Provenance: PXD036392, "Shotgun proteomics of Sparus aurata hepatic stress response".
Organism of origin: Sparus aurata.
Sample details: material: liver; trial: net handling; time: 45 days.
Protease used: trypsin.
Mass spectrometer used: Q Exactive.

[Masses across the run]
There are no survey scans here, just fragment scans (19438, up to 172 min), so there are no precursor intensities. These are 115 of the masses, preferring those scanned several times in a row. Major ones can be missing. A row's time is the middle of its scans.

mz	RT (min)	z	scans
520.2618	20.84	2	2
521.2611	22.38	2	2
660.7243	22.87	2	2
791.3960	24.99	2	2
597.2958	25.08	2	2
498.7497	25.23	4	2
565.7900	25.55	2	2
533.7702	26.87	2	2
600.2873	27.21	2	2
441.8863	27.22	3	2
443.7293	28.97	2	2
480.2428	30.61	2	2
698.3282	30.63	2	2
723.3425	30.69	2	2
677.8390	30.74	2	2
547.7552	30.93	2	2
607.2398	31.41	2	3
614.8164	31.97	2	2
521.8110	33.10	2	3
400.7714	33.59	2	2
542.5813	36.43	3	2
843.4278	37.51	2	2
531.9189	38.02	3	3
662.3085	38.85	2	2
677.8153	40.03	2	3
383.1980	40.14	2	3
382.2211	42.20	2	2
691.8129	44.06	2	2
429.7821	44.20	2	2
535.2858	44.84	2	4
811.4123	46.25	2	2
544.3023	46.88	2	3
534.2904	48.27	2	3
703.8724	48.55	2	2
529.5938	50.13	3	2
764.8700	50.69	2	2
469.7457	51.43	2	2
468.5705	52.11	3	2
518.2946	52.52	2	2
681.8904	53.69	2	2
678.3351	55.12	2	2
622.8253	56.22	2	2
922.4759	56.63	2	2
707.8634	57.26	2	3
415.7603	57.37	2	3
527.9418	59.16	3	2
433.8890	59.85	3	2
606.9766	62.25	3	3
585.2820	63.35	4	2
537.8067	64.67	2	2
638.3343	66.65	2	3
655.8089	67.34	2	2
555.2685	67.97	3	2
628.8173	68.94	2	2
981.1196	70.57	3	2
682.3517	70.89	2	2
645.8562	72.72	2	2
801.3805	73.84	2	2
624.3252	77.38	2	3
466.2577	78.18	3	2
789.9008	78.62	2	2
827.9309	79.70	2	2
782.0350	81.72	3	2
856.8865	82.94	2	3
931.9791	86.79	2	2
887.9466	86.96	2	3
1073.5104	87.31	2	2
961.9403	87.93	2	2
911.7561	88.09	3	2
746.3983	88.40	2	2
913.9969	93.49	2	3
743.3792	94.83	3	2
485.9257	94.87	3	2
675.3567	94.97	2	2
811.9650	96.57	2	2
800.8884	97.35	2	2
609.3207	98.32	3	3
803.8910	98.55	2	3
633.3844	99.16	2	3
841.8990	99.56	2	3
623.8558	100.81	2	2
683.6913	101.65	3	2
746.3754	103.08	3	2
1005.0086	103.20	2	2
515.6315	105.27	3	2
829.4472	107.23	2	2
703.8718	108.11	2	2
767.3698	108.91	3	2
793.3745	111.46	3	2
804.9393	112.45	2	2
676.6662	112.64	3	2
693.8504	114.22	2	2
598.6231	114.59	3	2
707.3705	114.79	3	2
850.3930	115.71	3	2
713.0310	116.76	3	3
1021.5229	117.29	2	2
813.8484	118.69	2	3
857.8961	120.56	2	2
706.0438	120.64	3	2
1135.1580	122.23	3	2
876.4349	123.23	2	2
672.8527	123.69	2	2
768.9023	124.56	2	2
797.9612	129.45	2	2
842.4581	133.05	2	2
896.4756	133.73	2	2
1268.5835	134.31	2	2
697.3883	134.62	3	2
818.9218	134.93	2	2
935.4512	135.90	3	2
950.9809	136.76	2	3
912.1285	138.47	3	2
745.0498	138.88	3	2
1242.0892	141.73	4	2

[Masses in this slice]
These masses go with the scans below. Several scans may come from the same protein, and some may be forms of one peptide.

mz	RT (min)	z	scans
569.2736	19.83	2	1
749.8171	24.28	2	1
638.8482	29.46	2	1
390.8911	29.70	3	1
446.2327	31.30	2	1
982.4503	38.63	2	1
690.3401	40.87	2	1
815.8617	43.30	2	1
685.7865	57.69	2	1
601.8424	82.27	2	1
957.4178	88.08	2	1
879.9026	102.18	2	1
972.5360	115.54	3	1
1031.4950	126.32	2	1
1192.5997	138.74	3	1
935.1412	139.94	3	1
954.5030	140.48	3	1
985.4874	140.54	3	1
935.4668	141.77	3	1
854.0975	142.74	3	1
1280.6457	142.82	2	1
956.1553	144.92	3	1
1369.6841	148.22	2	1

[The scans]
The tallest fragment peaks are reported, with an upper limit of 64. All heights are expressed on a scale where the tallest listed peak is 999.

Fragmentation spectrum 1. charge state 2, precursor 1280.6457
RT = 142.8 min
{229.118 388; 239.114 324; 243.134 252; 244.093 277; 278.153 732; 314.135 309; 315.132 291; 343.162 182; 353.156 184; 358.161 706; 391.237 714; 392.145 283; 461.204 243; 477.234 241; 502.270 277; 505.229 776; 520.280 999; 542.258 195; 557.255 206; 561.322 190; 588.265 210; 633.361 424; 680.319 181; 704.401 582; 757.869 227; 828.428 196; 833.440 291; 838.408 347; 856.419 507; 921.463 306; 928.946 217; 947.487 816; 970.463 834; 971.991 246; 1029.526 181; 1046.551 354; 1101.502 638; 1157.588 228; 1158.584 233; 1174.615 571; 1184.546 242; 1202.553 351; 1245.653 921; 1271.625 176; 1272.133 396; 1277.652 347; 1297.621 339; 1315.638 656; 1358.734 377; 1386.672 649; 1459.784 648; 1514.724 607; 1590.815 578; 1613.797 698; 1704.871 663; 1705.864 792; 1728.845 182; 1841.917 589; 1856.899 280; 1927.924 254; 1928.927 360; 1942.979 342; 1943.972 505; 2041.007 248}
Ranked matches: {"LDEFITHNMTLAQVNEAIELMK": "99%"}
From: Alcohol dehydrogenase 1 (LOC115566466, A0A671WN04)
Identified fragments:
229.118: b2
239.114: int. TH
243.134: int. IE
244.093: int. NE
278.153: y2
315.132: int. NEA
343.162: int. VNE
353.156: int. THN
358.161: b3
391.237: y3
392.145: int. DEF
477.234: a4
502.270: y4-H2O
505.229: b4
520.280: y4
633.361: y5
704.401: y6
757.869: b13^2
828.428: a7
833.440: y7
838.408: b7-H2O
856.419: b7
921.463: y16^2
928.946: b16^2
947.487: y8
970.463: b8
971.991: y17^2
1029.526: y9-NH3
1046.551: y9
1101.502: b9
1157.588: y10-NH3
1158.584: y10-NH3 13C
1174.615: y10
1184.546: b10-H2O
1202.553: b10
1245.653: y11
1272.133: p-NH3^2
1297.621: b11-H2O
1315.638: b11
1358.734: y12
1386.672: b12
1459.784: y13
1514.724: b13
1590.815: y14
1613.797: b14
1704.871: y15
1705.864: y15 13C
1841.917: y16
1856.899: b16
1927.924: b17
1928.927: b17 13C
1942.979: y17
1943.972: y17 13C
2041.007: b18

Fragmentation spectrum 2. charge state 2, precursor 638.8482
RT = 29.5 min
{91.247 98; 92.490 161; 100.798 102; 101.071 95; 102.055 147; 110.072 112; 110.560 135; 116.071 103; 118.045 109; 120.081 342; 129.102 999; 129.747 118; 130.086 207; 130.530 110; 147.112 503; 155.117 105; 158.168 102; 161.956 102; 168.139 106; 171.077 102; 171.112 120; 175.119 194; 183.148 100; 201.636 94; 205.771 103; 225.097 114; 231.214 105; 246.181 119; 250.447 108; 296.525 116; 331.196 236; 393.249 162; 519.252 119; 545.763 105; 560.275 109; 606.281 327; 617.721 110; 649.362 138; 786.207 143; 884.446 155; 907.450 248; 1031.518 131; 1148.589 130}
Ranked matches: {"KLQEEGAQFVK": "99%"}
From: Podocan (PODN, A0A671UXV7)
Identified fragments:
101.071: imm(Q)
102.055: imm(E)
120.081: imm(F)
129.102: y1-H2O
130.086: y1-NH3
147.112: y1
246.181: y2
393.249: y3
649.362: y6
884.446: b8
907.450: y8
1031.518: b9
1148.589: y10

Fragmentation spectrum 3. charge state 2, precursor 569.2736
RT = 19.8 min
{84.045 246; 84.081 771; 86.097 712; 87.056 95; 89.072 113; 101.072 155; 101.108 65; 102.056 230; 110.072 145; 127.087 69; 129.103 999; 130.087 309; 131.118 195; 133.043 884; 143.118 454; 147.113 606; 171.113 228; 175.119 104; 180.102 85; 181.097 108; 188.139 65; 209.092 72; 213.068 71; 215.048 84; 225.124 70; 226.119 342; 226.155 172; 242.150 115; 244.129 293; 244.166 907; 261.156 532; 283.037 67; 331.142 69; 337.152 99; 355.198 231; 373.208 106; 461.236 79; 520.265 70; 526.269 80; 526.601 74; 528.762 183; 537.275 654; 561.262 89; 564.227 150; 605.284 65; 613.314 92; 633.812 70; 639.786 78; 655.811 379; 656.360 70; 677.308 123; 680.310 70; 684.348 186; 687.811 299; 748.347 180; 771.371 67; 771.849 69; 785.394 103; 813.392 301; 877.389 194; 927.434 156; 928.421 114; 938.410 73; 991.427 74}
Ranked matches: {"RM[Oxidation]EMLAENK": "55%", "RMEM[Oxidation]LAENK": "45%"}
Same sequence; the site is what is uncertain.
From: Cytochrome P450, family 2, subfamily X, polypeptide 9 (LOC115586055, A0A671VJ39)
Identified fragments for the leading candidate:
84.045: imm(E-H2O)
84.081: imm(K-NH3)
86.097: imm(L/I)
87.056: imm(N)
101.108: imm(K)
102.056: imm(E)
129.103: y1-H2O
130.087: y1-NH3
147.113: y1
244.129: y2-NH3
261.156: y2
461.236: y4
537.275: p-CH4SO^2
564.227: b4
613.314: b5-CH4SO
677.308: b5
684.348: b6-CH4SO
748.347: b6
813.392: b7-CH4SO
877.389: b7
927.434: b8-CH4SO
991.427: b8

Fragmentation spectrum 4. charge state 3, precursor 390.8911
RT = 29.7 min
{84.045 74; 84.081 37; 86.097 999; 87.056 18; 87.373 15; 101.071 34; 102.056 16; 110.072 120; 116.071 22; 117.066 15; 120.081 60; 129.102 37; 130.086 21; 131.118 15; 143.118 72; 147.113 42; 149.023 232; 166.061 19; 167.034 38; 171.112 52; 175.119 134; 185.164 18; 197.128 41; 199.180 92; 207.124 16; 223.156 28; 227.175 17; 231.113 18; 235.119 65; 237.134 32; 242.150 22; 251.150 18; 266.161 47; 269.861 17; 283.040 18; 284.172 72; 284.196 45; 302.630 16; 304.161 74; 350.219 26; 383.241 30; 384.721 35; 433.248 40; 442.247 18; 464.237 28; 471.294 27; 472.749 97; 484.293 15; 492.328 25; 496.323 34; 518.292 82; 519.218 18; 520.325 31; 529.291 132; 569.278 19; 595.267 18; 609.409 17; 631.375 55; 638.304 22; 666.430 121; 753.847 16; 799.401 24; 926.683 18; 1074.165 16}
Ranked matches: {"ILQQERDLR": "50%"}
From: GRIP and coiled-coil domain-containing protein 1 (GCC1, A0A671UDI2), if the peptide is right
Identified fragments:
84.045: imm(E-H2O)
86.097: imm(L/I)
101.071: imm(Q)
102.056: imm(E)
175.119: y1
199.180: a2
227.175: b2
242.150: int. LQ
384.721: b6^2
464.237: y7-NH3^2
472.749: y7^2
529.291: y8^2
799.401: y6-NH3

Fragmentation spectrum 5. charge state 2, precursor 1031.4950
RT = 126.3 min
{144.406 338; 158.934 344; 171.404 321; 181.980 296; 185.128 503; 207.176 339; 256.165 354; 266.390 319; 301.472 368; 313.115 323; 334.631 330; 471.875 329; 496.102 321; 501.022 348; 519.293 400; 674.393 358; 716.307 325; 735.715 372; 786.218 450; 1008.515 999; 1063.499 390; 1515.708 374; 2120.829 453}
Ranked matches: {"IAAEYYDDLPQYTSWVK": "90%"}
From: Sphingolipid delta(4)-desaturase DES1 (DEGS1, A0A671VIM7)
Identified fragments:
185.128: b2
256.165: b3
519.293: y4
1008.515: y8

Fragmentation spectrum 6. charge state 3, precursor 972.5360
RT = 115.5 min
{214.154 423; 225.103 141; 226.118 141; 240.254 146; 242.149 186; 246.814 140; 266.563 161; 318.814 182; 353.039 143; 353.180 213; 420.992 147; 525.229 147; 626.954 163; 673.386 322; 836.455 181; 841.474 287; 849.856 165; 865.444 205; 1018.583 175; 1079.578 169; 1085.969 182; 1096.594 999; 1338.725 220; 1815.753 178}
Ranked matches: {"QIGADGLNLLINNAAVNKPASPAPLSATGK": "60%"}
From: Zgc:158868 (zgc:158868, A0A671Y4L5), if the peptide is right
Identified fragments:
214.154: a2
242.149: b2
353.180: b4-NH3
525.229: b6-NH3
673.386: y7
841.474: y9
865.444: b9-NH3
1096.594: y12
1338.725: y14

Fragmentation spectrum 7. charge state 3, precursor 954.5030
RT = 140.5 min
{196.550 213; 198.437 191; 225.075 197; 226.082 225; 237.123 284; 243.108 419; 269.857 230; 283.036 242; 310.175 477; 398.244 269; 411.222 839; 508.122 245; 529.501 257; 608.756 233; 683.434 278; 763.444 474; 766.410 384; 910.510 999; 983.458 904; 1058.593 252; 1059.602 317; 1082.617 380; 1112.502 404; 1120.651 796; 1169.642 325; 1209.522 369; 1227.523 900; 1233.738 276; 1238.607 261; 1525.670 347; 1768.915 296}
Ranked matches: unidentified

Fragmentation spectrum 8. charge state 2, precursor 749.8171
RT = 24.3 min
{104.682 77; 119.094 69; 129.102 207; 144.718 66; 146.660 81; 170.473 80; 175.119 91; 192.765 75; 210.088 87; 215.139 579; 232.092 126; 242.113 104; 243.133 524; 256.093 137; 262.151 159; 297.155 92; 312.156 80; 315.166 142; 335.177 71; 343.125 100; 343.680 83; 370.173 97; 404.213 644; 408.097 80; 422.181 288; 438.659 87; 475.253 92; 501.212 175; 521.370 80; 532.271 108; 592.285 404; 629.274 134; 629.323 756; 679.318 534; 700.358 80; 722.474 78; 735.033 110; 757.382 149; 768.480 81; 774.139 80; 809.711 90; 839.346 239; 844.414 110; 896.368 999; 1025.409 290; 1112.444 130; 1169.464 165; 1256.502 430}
Ranked matches: {"LESGSEGC[Carbamidomethyl]SGIC[Carbamidomethyl]SR": "99%"}
From: Elastin microfibril interfacer 1b (emilin1a, A0A671VRH8)
Identified fragments:
175.119: y1
215.139: a2
232.092: int. SGS
243.133: b2
262.151: y2
312.156: b3-H2O
422.181: y3
592.285: y5
679.318: y6
839.346: y7
896.368: y8
1025.409: y9
1112.444: y10
1169.464: y11
1256.502: y12

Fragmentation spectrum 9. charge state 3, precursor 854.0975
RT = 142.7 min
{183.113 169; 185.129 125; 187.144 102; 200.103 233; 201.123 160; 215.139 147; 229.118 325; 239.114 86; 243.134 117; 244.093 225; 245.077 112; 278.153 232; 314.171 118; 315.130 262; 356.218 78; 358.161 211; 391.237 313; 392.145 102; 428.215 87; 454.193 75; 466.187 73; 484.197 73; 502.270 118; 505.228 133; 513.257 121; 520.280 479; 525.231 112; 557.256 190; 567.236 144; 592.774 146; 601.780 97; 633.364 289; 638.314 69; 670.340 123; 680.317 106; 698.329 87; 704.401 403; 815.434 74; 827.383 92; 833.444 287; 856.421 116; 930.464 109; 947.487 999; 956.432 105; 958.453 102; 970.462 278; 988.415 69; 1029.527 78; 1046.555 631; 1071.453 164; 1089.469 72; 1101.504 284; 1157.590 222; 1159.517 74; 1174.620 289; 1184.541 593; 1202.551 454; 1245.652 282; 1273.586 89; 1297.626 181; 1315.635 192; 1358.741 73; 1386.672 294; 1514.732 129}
Same neutral mass as scan 1, at another charge and at about the same time. The peaks in common include scan 1's y5, y6, y7, y8, y9, y10, y11 and y12.
Ranked matches: {"LDEFITHNMTLAQVNEAIELMK": "99%"}
From: Alcohol dehydrogenase 1 (LOC115566466, A0A671WN04)
Identified fragments:
185.129: int. LA
187.144: int. IT-CO
200.103: int. AQ
201.123: a2
215.139: int. IT
229.118: b2
239.114: int. TH
243.134: int. IE
244.093: int. NE
245.077: int. DE
278.153: y2
314.171: int. EAI
315.130: int. NEA
356.218: int. IEL
358.161: b3
391.237: y3
392.145: int. DEF
428.215: int. NEAI
484.197: int. THNM
502.270: y4-H2O
505.228: b4
520.280: y4
592.774: b10-H2O^2
601.780: b10^2
633.364: y5
704.401: y6
815.434: y7-H2O
833.444: y7
856.421: b7
930.464: y8-NH3
947.487: y8
970.462: b8
1029.527: y9-NH3
1046.555: y9
1101.504: b9
1157.590: y10-NH3
1174.620: y10
1184.541: b10-H2O
1202.551: b10
1245.652: y11
1297.626: b11-H2O
1315.635: b11
1358.741: y12
1386.672: b12
1514.732: b13

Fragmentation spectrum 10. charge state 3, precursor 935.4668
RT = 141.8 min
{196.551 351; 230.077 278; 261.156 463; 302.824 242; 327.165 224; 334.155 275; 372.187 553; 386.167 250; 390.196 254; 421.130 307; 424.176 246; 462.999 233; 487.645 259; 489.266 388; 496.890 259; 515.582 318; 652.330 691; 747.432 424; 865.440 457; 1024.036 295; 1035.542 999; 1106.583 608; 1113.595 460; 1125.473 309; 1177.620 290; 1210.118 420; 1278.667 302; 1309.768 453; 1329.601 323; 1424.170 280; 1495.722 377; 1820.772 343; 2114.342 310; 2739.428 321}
Ranked matches: {"GVDNPSC[Carbamidomethyl]AEIRDVLTAAGLNVYVENK": "90%"}
From: Signal recognition particle 19 kDa protein (srp19, A0A671UL19)
Identified fragments:
230.077: int. DN
261.156: y2
372.187: y3-H2O
386.167: b4
390.196: y3
489.266: y4
652.330: y5
865.440: y7
1035.542: y9
1106.583: y10
1177.620: y11
1210.118: y22^2
1278.667: y12

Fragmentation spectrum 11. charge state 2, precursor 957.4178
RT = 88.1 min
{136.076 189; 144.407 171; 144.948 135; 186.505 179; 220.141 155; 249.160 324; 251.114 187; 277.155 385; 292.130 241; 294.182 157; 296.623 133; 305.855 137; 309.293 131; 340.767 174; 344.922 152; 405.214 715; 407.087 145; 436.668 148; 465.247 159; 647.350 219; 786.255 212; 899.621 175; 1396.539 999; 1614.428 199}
Ranked matches: {"IYQLPDADSDEDEEFK": "90%"}
From: a variant or close relative of Septin (SEPTIN2, A0A671XN93)
Identified fragments:
136.076: imm(Y)
249.160: a2
277.155: b2
292.130: int. YQ
294.182: y2
405.214: b3
1396.539: y12

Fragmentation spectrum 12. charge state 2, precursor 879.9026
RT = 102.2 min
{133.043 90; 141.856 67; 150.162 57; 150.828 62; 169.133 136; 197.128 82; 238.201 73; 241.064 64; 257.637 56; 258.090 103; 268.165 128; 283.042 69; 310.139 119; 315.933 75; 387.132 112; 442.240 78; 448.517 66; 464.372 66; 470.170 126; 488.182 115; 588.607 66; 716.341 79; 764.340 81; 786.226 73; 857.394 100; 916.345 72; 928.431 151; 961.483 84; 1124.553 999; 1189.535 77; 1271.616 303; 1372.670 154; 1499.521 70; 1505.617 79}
Ranked matches: {"C[Carbamidomethyl]PETFPVAQMYPYR": "90%"}
From: Zgc:158868 (zgc:158868, A0A671Y4L5)
Identified fragments:
133.043: a1
169.133: int. PV-CO
197.128: int. PV
258.090: b2
268.165: int. PVA
387.132: b3
470.170: b4-H2O
488.182: b4
857.394: y6
928.431: y7
1124.553: y9
1271.616: y10
1372.670: y11

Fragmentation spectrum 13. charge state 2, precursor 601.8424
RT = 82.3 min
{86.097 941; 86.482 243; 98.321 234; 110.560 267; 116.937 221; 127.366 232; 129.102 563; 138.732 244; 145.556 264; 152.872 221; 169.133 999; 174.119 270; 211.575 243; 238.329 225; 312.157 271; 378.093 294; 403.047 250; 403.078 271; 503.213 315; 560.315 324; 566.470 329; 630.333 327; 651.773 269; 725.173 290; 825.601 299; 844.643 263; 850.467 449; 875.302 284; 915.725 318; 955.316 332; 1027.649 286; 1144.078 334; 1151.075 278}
Ranked matches: {"GVPVNYELALK": "60%"}
From: Protein sel-1 homolog 1 (SEL1L, A0A671YDA7), if the peptide is right
Identified fragments:
86.097: imm(L/I)
129.102: a2
630.333: b6
850.467: y7

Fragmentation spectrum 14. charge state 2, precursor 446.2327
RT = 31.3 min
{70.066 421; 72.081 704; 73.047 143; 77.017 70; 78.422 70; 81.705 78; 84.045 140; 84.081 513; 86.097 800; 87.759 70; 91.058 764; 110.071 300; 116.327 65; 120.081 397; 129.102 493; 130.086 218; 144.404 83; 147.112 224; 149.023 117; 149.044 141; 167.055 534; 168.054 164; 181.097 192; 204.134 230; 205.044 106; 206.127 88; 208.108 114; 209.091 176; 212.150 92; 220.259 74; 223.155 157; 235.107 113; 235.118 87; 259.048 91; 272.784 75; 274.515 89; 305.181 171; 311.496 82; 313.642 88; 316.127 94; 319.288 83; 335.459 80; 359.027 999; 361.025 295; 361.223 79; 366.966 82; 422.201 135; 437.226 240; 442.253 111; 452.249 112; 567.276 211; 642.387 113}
Ranked matches: {"QPVDFTGK": "99%"}
From: Protein disulfide-isomerase (LOC115582785, A0A671XF93)
Identified fragments:
70.066: imm(P)
72.081: imm(V)
84.045: imm(Q-NH3)
84.081: imm(K-NH3)
120.081: imm(F)
129.102: y1-H2O
130.086: y1-NH3
147.112: y1
204.134: y2
208.108: b2-H2O
209.091: b2-NH3
305.181: y3
422.201: b4-H2O
437.226: p-H2O^2
452.249: y4
567.276: y5

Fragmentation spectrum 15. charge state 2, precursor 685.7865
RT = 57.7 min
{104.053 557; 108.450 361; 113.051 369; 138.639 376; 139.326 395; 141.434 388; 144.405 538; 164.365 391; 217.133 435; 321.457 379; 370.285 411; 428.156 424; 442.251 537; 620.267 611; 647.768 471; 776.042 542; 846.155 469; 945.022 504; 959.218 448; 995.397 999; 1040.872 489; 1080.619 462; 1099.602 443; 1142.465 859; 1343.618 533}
Ranked matches: {"MPFGSGSSMC[Carbamidomethyl]PGR": "90%"}
From: Cytochrome P450, family 7, subfamily B, polypeptide 1 (LOC115572702, A0A671TYR5)
Identified fragments:
104.053: imm(M)
620.267: y5
995.397: y10
1142.465: y11

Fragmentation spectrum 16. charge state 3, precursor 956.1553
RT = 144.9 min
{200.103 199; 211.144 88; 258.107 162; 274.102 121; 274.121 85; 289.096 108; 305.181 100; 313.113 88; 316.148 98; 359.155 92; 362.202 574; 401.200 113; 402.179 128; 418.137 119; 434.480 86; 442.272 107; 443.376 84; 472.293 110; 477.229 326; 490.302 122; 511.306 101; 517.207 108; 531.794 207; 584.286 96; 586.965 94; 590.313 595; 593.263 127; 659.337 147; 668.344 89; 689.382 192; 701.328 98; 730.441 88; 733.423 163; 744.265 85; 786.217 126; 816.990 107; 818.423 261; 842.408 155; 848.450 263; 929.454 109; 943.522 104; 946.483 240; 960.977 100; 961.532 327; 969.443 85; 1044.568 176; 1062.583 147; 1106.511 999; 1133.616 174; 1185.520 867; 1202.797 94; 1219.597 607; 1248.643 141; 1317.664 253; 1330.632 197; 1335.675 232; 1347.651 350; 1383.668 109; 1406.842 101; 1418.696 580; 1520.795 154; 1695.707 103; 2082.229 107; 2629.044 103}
Ranked matches: {"KFTITAADLTADSLAQLC[Carbamidomethyl]QEVLDGSAK": "99%"}
From: Protein disulfide-isomerase (LOC115582785, A0A671XF93)
Identified fragments:
200.103: int. AQ
258.107: int. QE
274.102: int. ADS
274.121: int. LC[Carbamidomethyl]
289.096: int. C[Carbamidomethyl]Q
305.181: y3
316.148: int. DSL
359.155: int. TAAD
362.202: y4
401.200: y8-NH3^2
402.179: int. QLC[Carbamidomethyl]
418.137: int. C[Carbamidomethyl]QE
472.293: b4-H2O
477.229: y5
490.302: b4
517.207: int. C[Carbamidomethyl]QEV
531.794: b10^2
590.313: y6
659.337: b13-H2O^2
668.344: b13^2
689.382: y7
733.423: b7
818.423: y8
848.450: b8
929.454: y9-NH3
943.522: b9-H2O
946.483: y9
961.532: b9
1044.568: b10-H2O
1062.583: b10
1106.511: y10
1133.616: b11
1219.597: y11
1248.643: b12
1317.664: b13-H2O
1330.632: y12-NH3
1335.675: b13
1347.651: y12
1418.696: y13

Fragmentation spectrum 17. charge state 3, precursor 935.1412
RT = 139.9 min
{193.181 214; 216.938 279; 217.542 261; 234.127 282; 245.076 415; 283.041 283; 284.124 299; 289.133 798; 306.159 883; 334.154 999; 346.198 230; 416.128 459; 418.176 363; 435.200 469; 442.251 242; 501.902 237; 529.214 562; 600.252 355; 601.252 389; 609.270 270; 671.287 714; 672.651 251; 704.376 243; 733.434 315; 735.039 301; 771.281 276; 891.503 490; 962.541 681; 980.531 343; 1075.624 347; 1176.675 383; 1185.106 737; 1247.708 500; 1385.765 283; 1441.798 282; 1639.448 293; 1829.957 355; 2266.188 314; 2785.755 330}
Ranked matches: {"WFTPTNEVNLC[Carbamidomethyl]GHATLASAAVLFQR": "90%"}
From: Phenazine biosynthesis like protein domain containing (PBLD, A0A671YQH4)
Identified fragments:
306.159: a2
334.154: b2
435.200: b3
733.434: y6
891.503: y8
962.541: y9
1075.624: y10
1176.675: y11
1185.106: y22^2
1247.708: y12
1441.798: y14

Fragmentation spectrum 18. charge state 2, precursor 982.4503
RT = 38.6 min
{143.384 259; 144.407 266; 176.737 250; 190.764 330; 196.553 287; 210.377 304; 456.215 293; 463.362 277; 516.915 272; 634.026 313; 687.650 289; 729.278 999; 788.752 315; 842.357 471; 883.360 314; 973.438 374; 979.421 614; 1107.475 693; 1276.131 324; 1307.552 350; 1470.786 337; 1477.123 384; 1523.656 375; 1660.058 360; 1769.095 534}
Ranked matches: {"QLAQNTAEGAHIYAC[Carbamidomethyl]C[Carbamidomethyl]R isolated at M+1": "90%"}
From: Zgc:158868 (zgc:158868, A0A671Y4L5)
Identified fragments:
729.278: y5
842.357: y6
973.438: p-NH3^2
979.421: y7
1107.475: y9
1307.552: y11

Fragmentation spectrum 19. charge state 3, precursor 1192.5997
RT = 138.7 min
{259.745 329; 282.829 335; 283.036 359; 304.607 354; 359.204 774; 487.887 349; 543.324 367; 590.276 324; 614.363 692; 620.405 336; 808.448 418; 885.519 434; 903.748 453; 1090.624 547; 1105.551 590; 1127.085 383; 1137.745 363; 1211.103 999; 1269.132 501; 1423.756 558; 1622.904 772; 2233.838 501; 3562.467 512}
Ranked matches: {"ETWQAALGALNPNPTDNC[Carbamidomethyl]PLYLNHATVAALPSR": "60%"}
From: Aminopeptidase like 1 (NPEPL1, A0A671YI76), if the peptide is right
Identified fragments:
359.204: y3
543.324: y5
614.363: y6
885.519: y9
1105.551: y20^2
1211.103: y22^2
1622.904: y15

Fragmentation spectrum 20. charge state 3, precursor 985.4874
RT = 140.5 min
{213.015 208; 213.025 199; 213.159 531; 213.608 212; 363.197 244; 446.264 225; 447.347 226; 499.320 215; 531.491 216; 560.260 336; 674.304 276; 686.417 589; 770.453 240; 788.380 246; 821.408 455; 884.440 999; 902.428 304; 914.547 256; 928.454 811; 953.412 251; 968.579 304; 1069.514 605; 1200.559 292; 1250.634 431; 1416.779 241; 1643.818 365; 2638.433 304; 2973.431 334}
Ranked matches: {"PIDRGPSVLAEDYLDIMGQPINPQC[Carbamidomethyl]R": "90%"}
From: Vacuolar proton pump subunit B (atp6v1ba, A0A671UXZ1)
Identified fragments:
560.260: y4
674.304: y5
821.408: b15^2
884.440: y7
1069.514: y9
1200.559: y10
1250.634: b12

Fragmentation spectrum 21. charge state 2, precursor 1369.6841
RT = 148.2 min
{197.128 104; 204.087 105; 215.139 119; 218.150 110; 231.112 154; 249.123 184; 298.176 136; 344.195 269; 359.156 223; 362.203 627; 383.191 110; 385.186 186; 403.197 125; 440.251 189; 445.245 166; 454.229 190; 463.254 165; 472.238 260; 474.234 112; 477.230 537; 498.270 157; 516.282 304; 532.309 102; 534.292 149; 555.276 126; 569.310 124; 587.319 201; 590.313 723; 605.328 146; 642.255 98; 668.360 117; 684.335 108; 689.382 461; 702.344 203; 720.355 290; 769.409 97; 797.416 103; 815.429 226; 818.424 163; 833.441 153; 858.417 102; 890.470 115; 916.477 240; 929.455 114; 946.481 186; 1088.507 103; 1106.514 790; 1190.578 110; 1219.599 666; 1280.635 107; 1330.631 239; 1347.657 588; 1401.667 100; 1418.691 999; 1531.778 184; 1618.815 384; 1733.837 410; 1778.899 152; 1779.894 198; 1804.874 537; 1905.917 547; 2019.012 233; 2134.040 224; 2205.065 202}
Relative to scan 16, this peptide measures about 128.09 Da lighter. The peaks in common include scan 16's y6, y7, y8, y9, y10, y11, y12 and y13. Shifted by that mass: scan 16's b7 to 605.328 (b6 here), b8 to 720.355 (b7 here), b9 to 833.441 (b8 here).
Ranked matches: {"FTITAADLTADSLAQLC[Carbamidomethyl]QEVLDGSAK": "99%"}
From: Protein disulfide-isomerase (LOC115582785, A0A671XF93)
Identified fragments:
197.128: int. TI-H2O
215.139: int. TI
218.150: y2
231.112: b2-H2O
249.123: b2
344.195: b3-H2O
359.156: int. TAAD
445.245: b4-H2O
463.254: b4
477.230: y5
516.282: b5-H2O
534.292: b5
587.319: b6-H2O
590.313: y6
605.328: b6
689.382: y7
702.344: b7-H2O
720.355: b7
815.429: b8-H2O
818.424: y8
833.441: b8
858.417: y16-H2O^2
916.477: b9-H2O
929.455: y9-NH3
946.481: y9
1088.507: y10-H2O
1106.514: y10
1219.599: y11
1330.631: y12-NH3
1347.657: y12
1401.667: y13-NH3
1418.691: y13
1531.778: y14
1618.815: y15
1733.837: y16
1804.874: y17
1905.917: y18
2019.012: y19
2134.040: y20
2205.065: y21

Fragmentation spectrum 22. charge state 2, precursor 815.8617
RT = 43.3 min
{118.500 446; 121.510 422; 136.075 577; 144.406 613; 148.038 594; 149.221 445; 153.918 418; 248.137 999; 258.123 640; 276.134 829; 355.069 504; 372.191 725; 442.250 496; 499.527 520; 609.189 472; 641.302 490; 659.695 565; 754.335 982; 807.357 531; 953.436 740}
Ranked matches: {"QFIEC[Carbamidomethyl]AQNQSDYK": "90%"}
From: Coiled-coil-helix-coiled-coil-helix domain containing 2 (CHCHD2, A0A671WUP4)
Identified fragments:
136.075: imm(Y)
248.137: a2
258.123: b2-H2O
276.134: b2
372.191: b3-NH3
754.335: y6
807.357: p-NH3^2
953.436: y8

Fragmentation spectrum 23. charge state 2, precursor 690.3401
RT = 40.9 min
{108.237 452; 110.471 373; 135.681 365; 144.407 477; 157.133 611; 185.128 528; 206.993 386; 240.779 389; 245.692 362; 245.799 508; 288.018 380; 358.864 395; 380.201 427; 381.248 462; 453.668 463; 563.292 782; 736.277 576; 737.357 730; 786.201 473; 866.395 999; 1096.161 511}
Ranked matches: {"LASEIESSPQYR": "90%"}
From: Ataxin-2-like protein (LOC115571262, A0A671YLL6)
Identified fragments:
157.133: a2
185.128: b2
563.292: y4
737.357: y6
866.395: y7

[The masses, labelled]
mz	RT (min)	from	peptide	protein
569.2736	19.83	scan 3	RM[Oxidation]EMLAENK (site uncertain)	Cytochrome P450, family 2, subfamily X, polypeptide 9 (A0A671VJ39)
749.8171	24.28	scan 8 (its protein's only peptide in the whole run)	LESGSEGC[Carbamidomethyl]SGIC[Carbamidomethyl]SR	emilin1a (rests on one peptide)
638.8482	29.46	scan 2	KLQEEGAQFVK	PODN
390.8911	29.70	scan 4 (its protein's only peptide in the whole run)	ILQQERDLR (only a guess)	GCC1, if the peptide is right (rests on one peptide)
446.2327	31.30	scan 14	QPVDFTGK	Protein disulfide-isomerase (A0A671XF93)
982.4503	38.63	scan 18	QLAQNTAEGAHIYAC[Carbamidomethyl]C[Carbamidomethyl]R isolated at M+1	Zgc:158868 (A0A671Y4L5)
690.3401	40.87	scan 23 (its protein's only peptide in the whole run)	LASEIESSPQYR	Ataxin-2-like protein (A0A671YLL6) (rests on one peptide)
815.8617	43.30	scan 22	QFIEC[Carbamidomethyl]AQNQSDYK	CHCHD2
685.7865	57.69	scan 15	MPFGSGSSMC[Carbamidomethyl]PGR	Cytochrome P450, family 7, subfamily B, polypeptide 1 (A0A671TYR5)
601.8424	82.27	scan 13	GVPVNYELALK (uncertain)	SEL1L, if the peptide is right
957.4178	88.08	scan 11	IYQLPDADSDEDEEFK	a variant or close relative of SEPTIN2
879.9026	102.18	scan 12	C[Carbamidomethyl]PETFPVAQMYPYR	Zgc:158868 (A0A671Y4L5)
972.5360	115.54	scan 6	QIGADGLNLLINNAAVNKPASPAPLSATGK (uncertain)	Zgc:158868 (A0A671Y4L5), if the peptide is right
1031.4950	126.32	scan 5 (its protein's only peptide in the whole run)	IAAEYYDDLPQYTSWVK	DEGS1 (rests on one peptide)
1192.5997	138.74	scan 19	ETWQAALGALNPNPTDNC[Carbamidomethyl]PLYLNHATVAALPSR (uncertain)	NPEPL1, if the peptide is right
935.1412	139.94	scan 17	WFTPTNEVNLC[Carbamidomethyl]GHATLASAAVLFQR	PBLD
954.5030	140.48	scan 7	unassigned	-
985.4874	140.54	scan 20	PIDRGPSVLAEDYLDIMGQPINPQC[Carbamidomethyl]R	atp6v1ba
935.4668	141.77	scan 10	GVDNPSC[Carbamidomethyl]AEIRDVLTAAGLNVYVENK	srp19
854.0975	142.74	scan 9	LDEFITHNMTLAQVNEAIELMK	Alcohol dehydrogenase 1 (A0A671WN04)
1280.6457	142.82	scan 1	LDEFITHNMTLAQVNEAIELMK	Alcohol dehydrogenase 1 (A0A671WN04)
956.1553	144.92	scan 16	KFTITAADLTADSLAQLC[Carbamidomethyl]QEVLDGSAK	Protein disulfide-isomerase (A0A671XF93)
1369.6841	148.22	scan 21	FTITAADLTADSLAQLC[Carbamidomethyl]QEVLDGSAK	Protein disulfide-isomerase (A0A671XF93)

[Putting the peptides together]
- Scans 12 and 18: 2 peptides of Zgc:158868 (zgc:158868, A0A671Y4L5). These scans cover residues 22-38 and 173-186 of its 263 residues. Scan 6 may belong here too.
- Scans 14, 16 and 21: 3 peptides of Protein disulfide-isomerase (LOC115582785, A0A671XF93). These scans cover residues 159-166 and 374-400 of its 604 residues.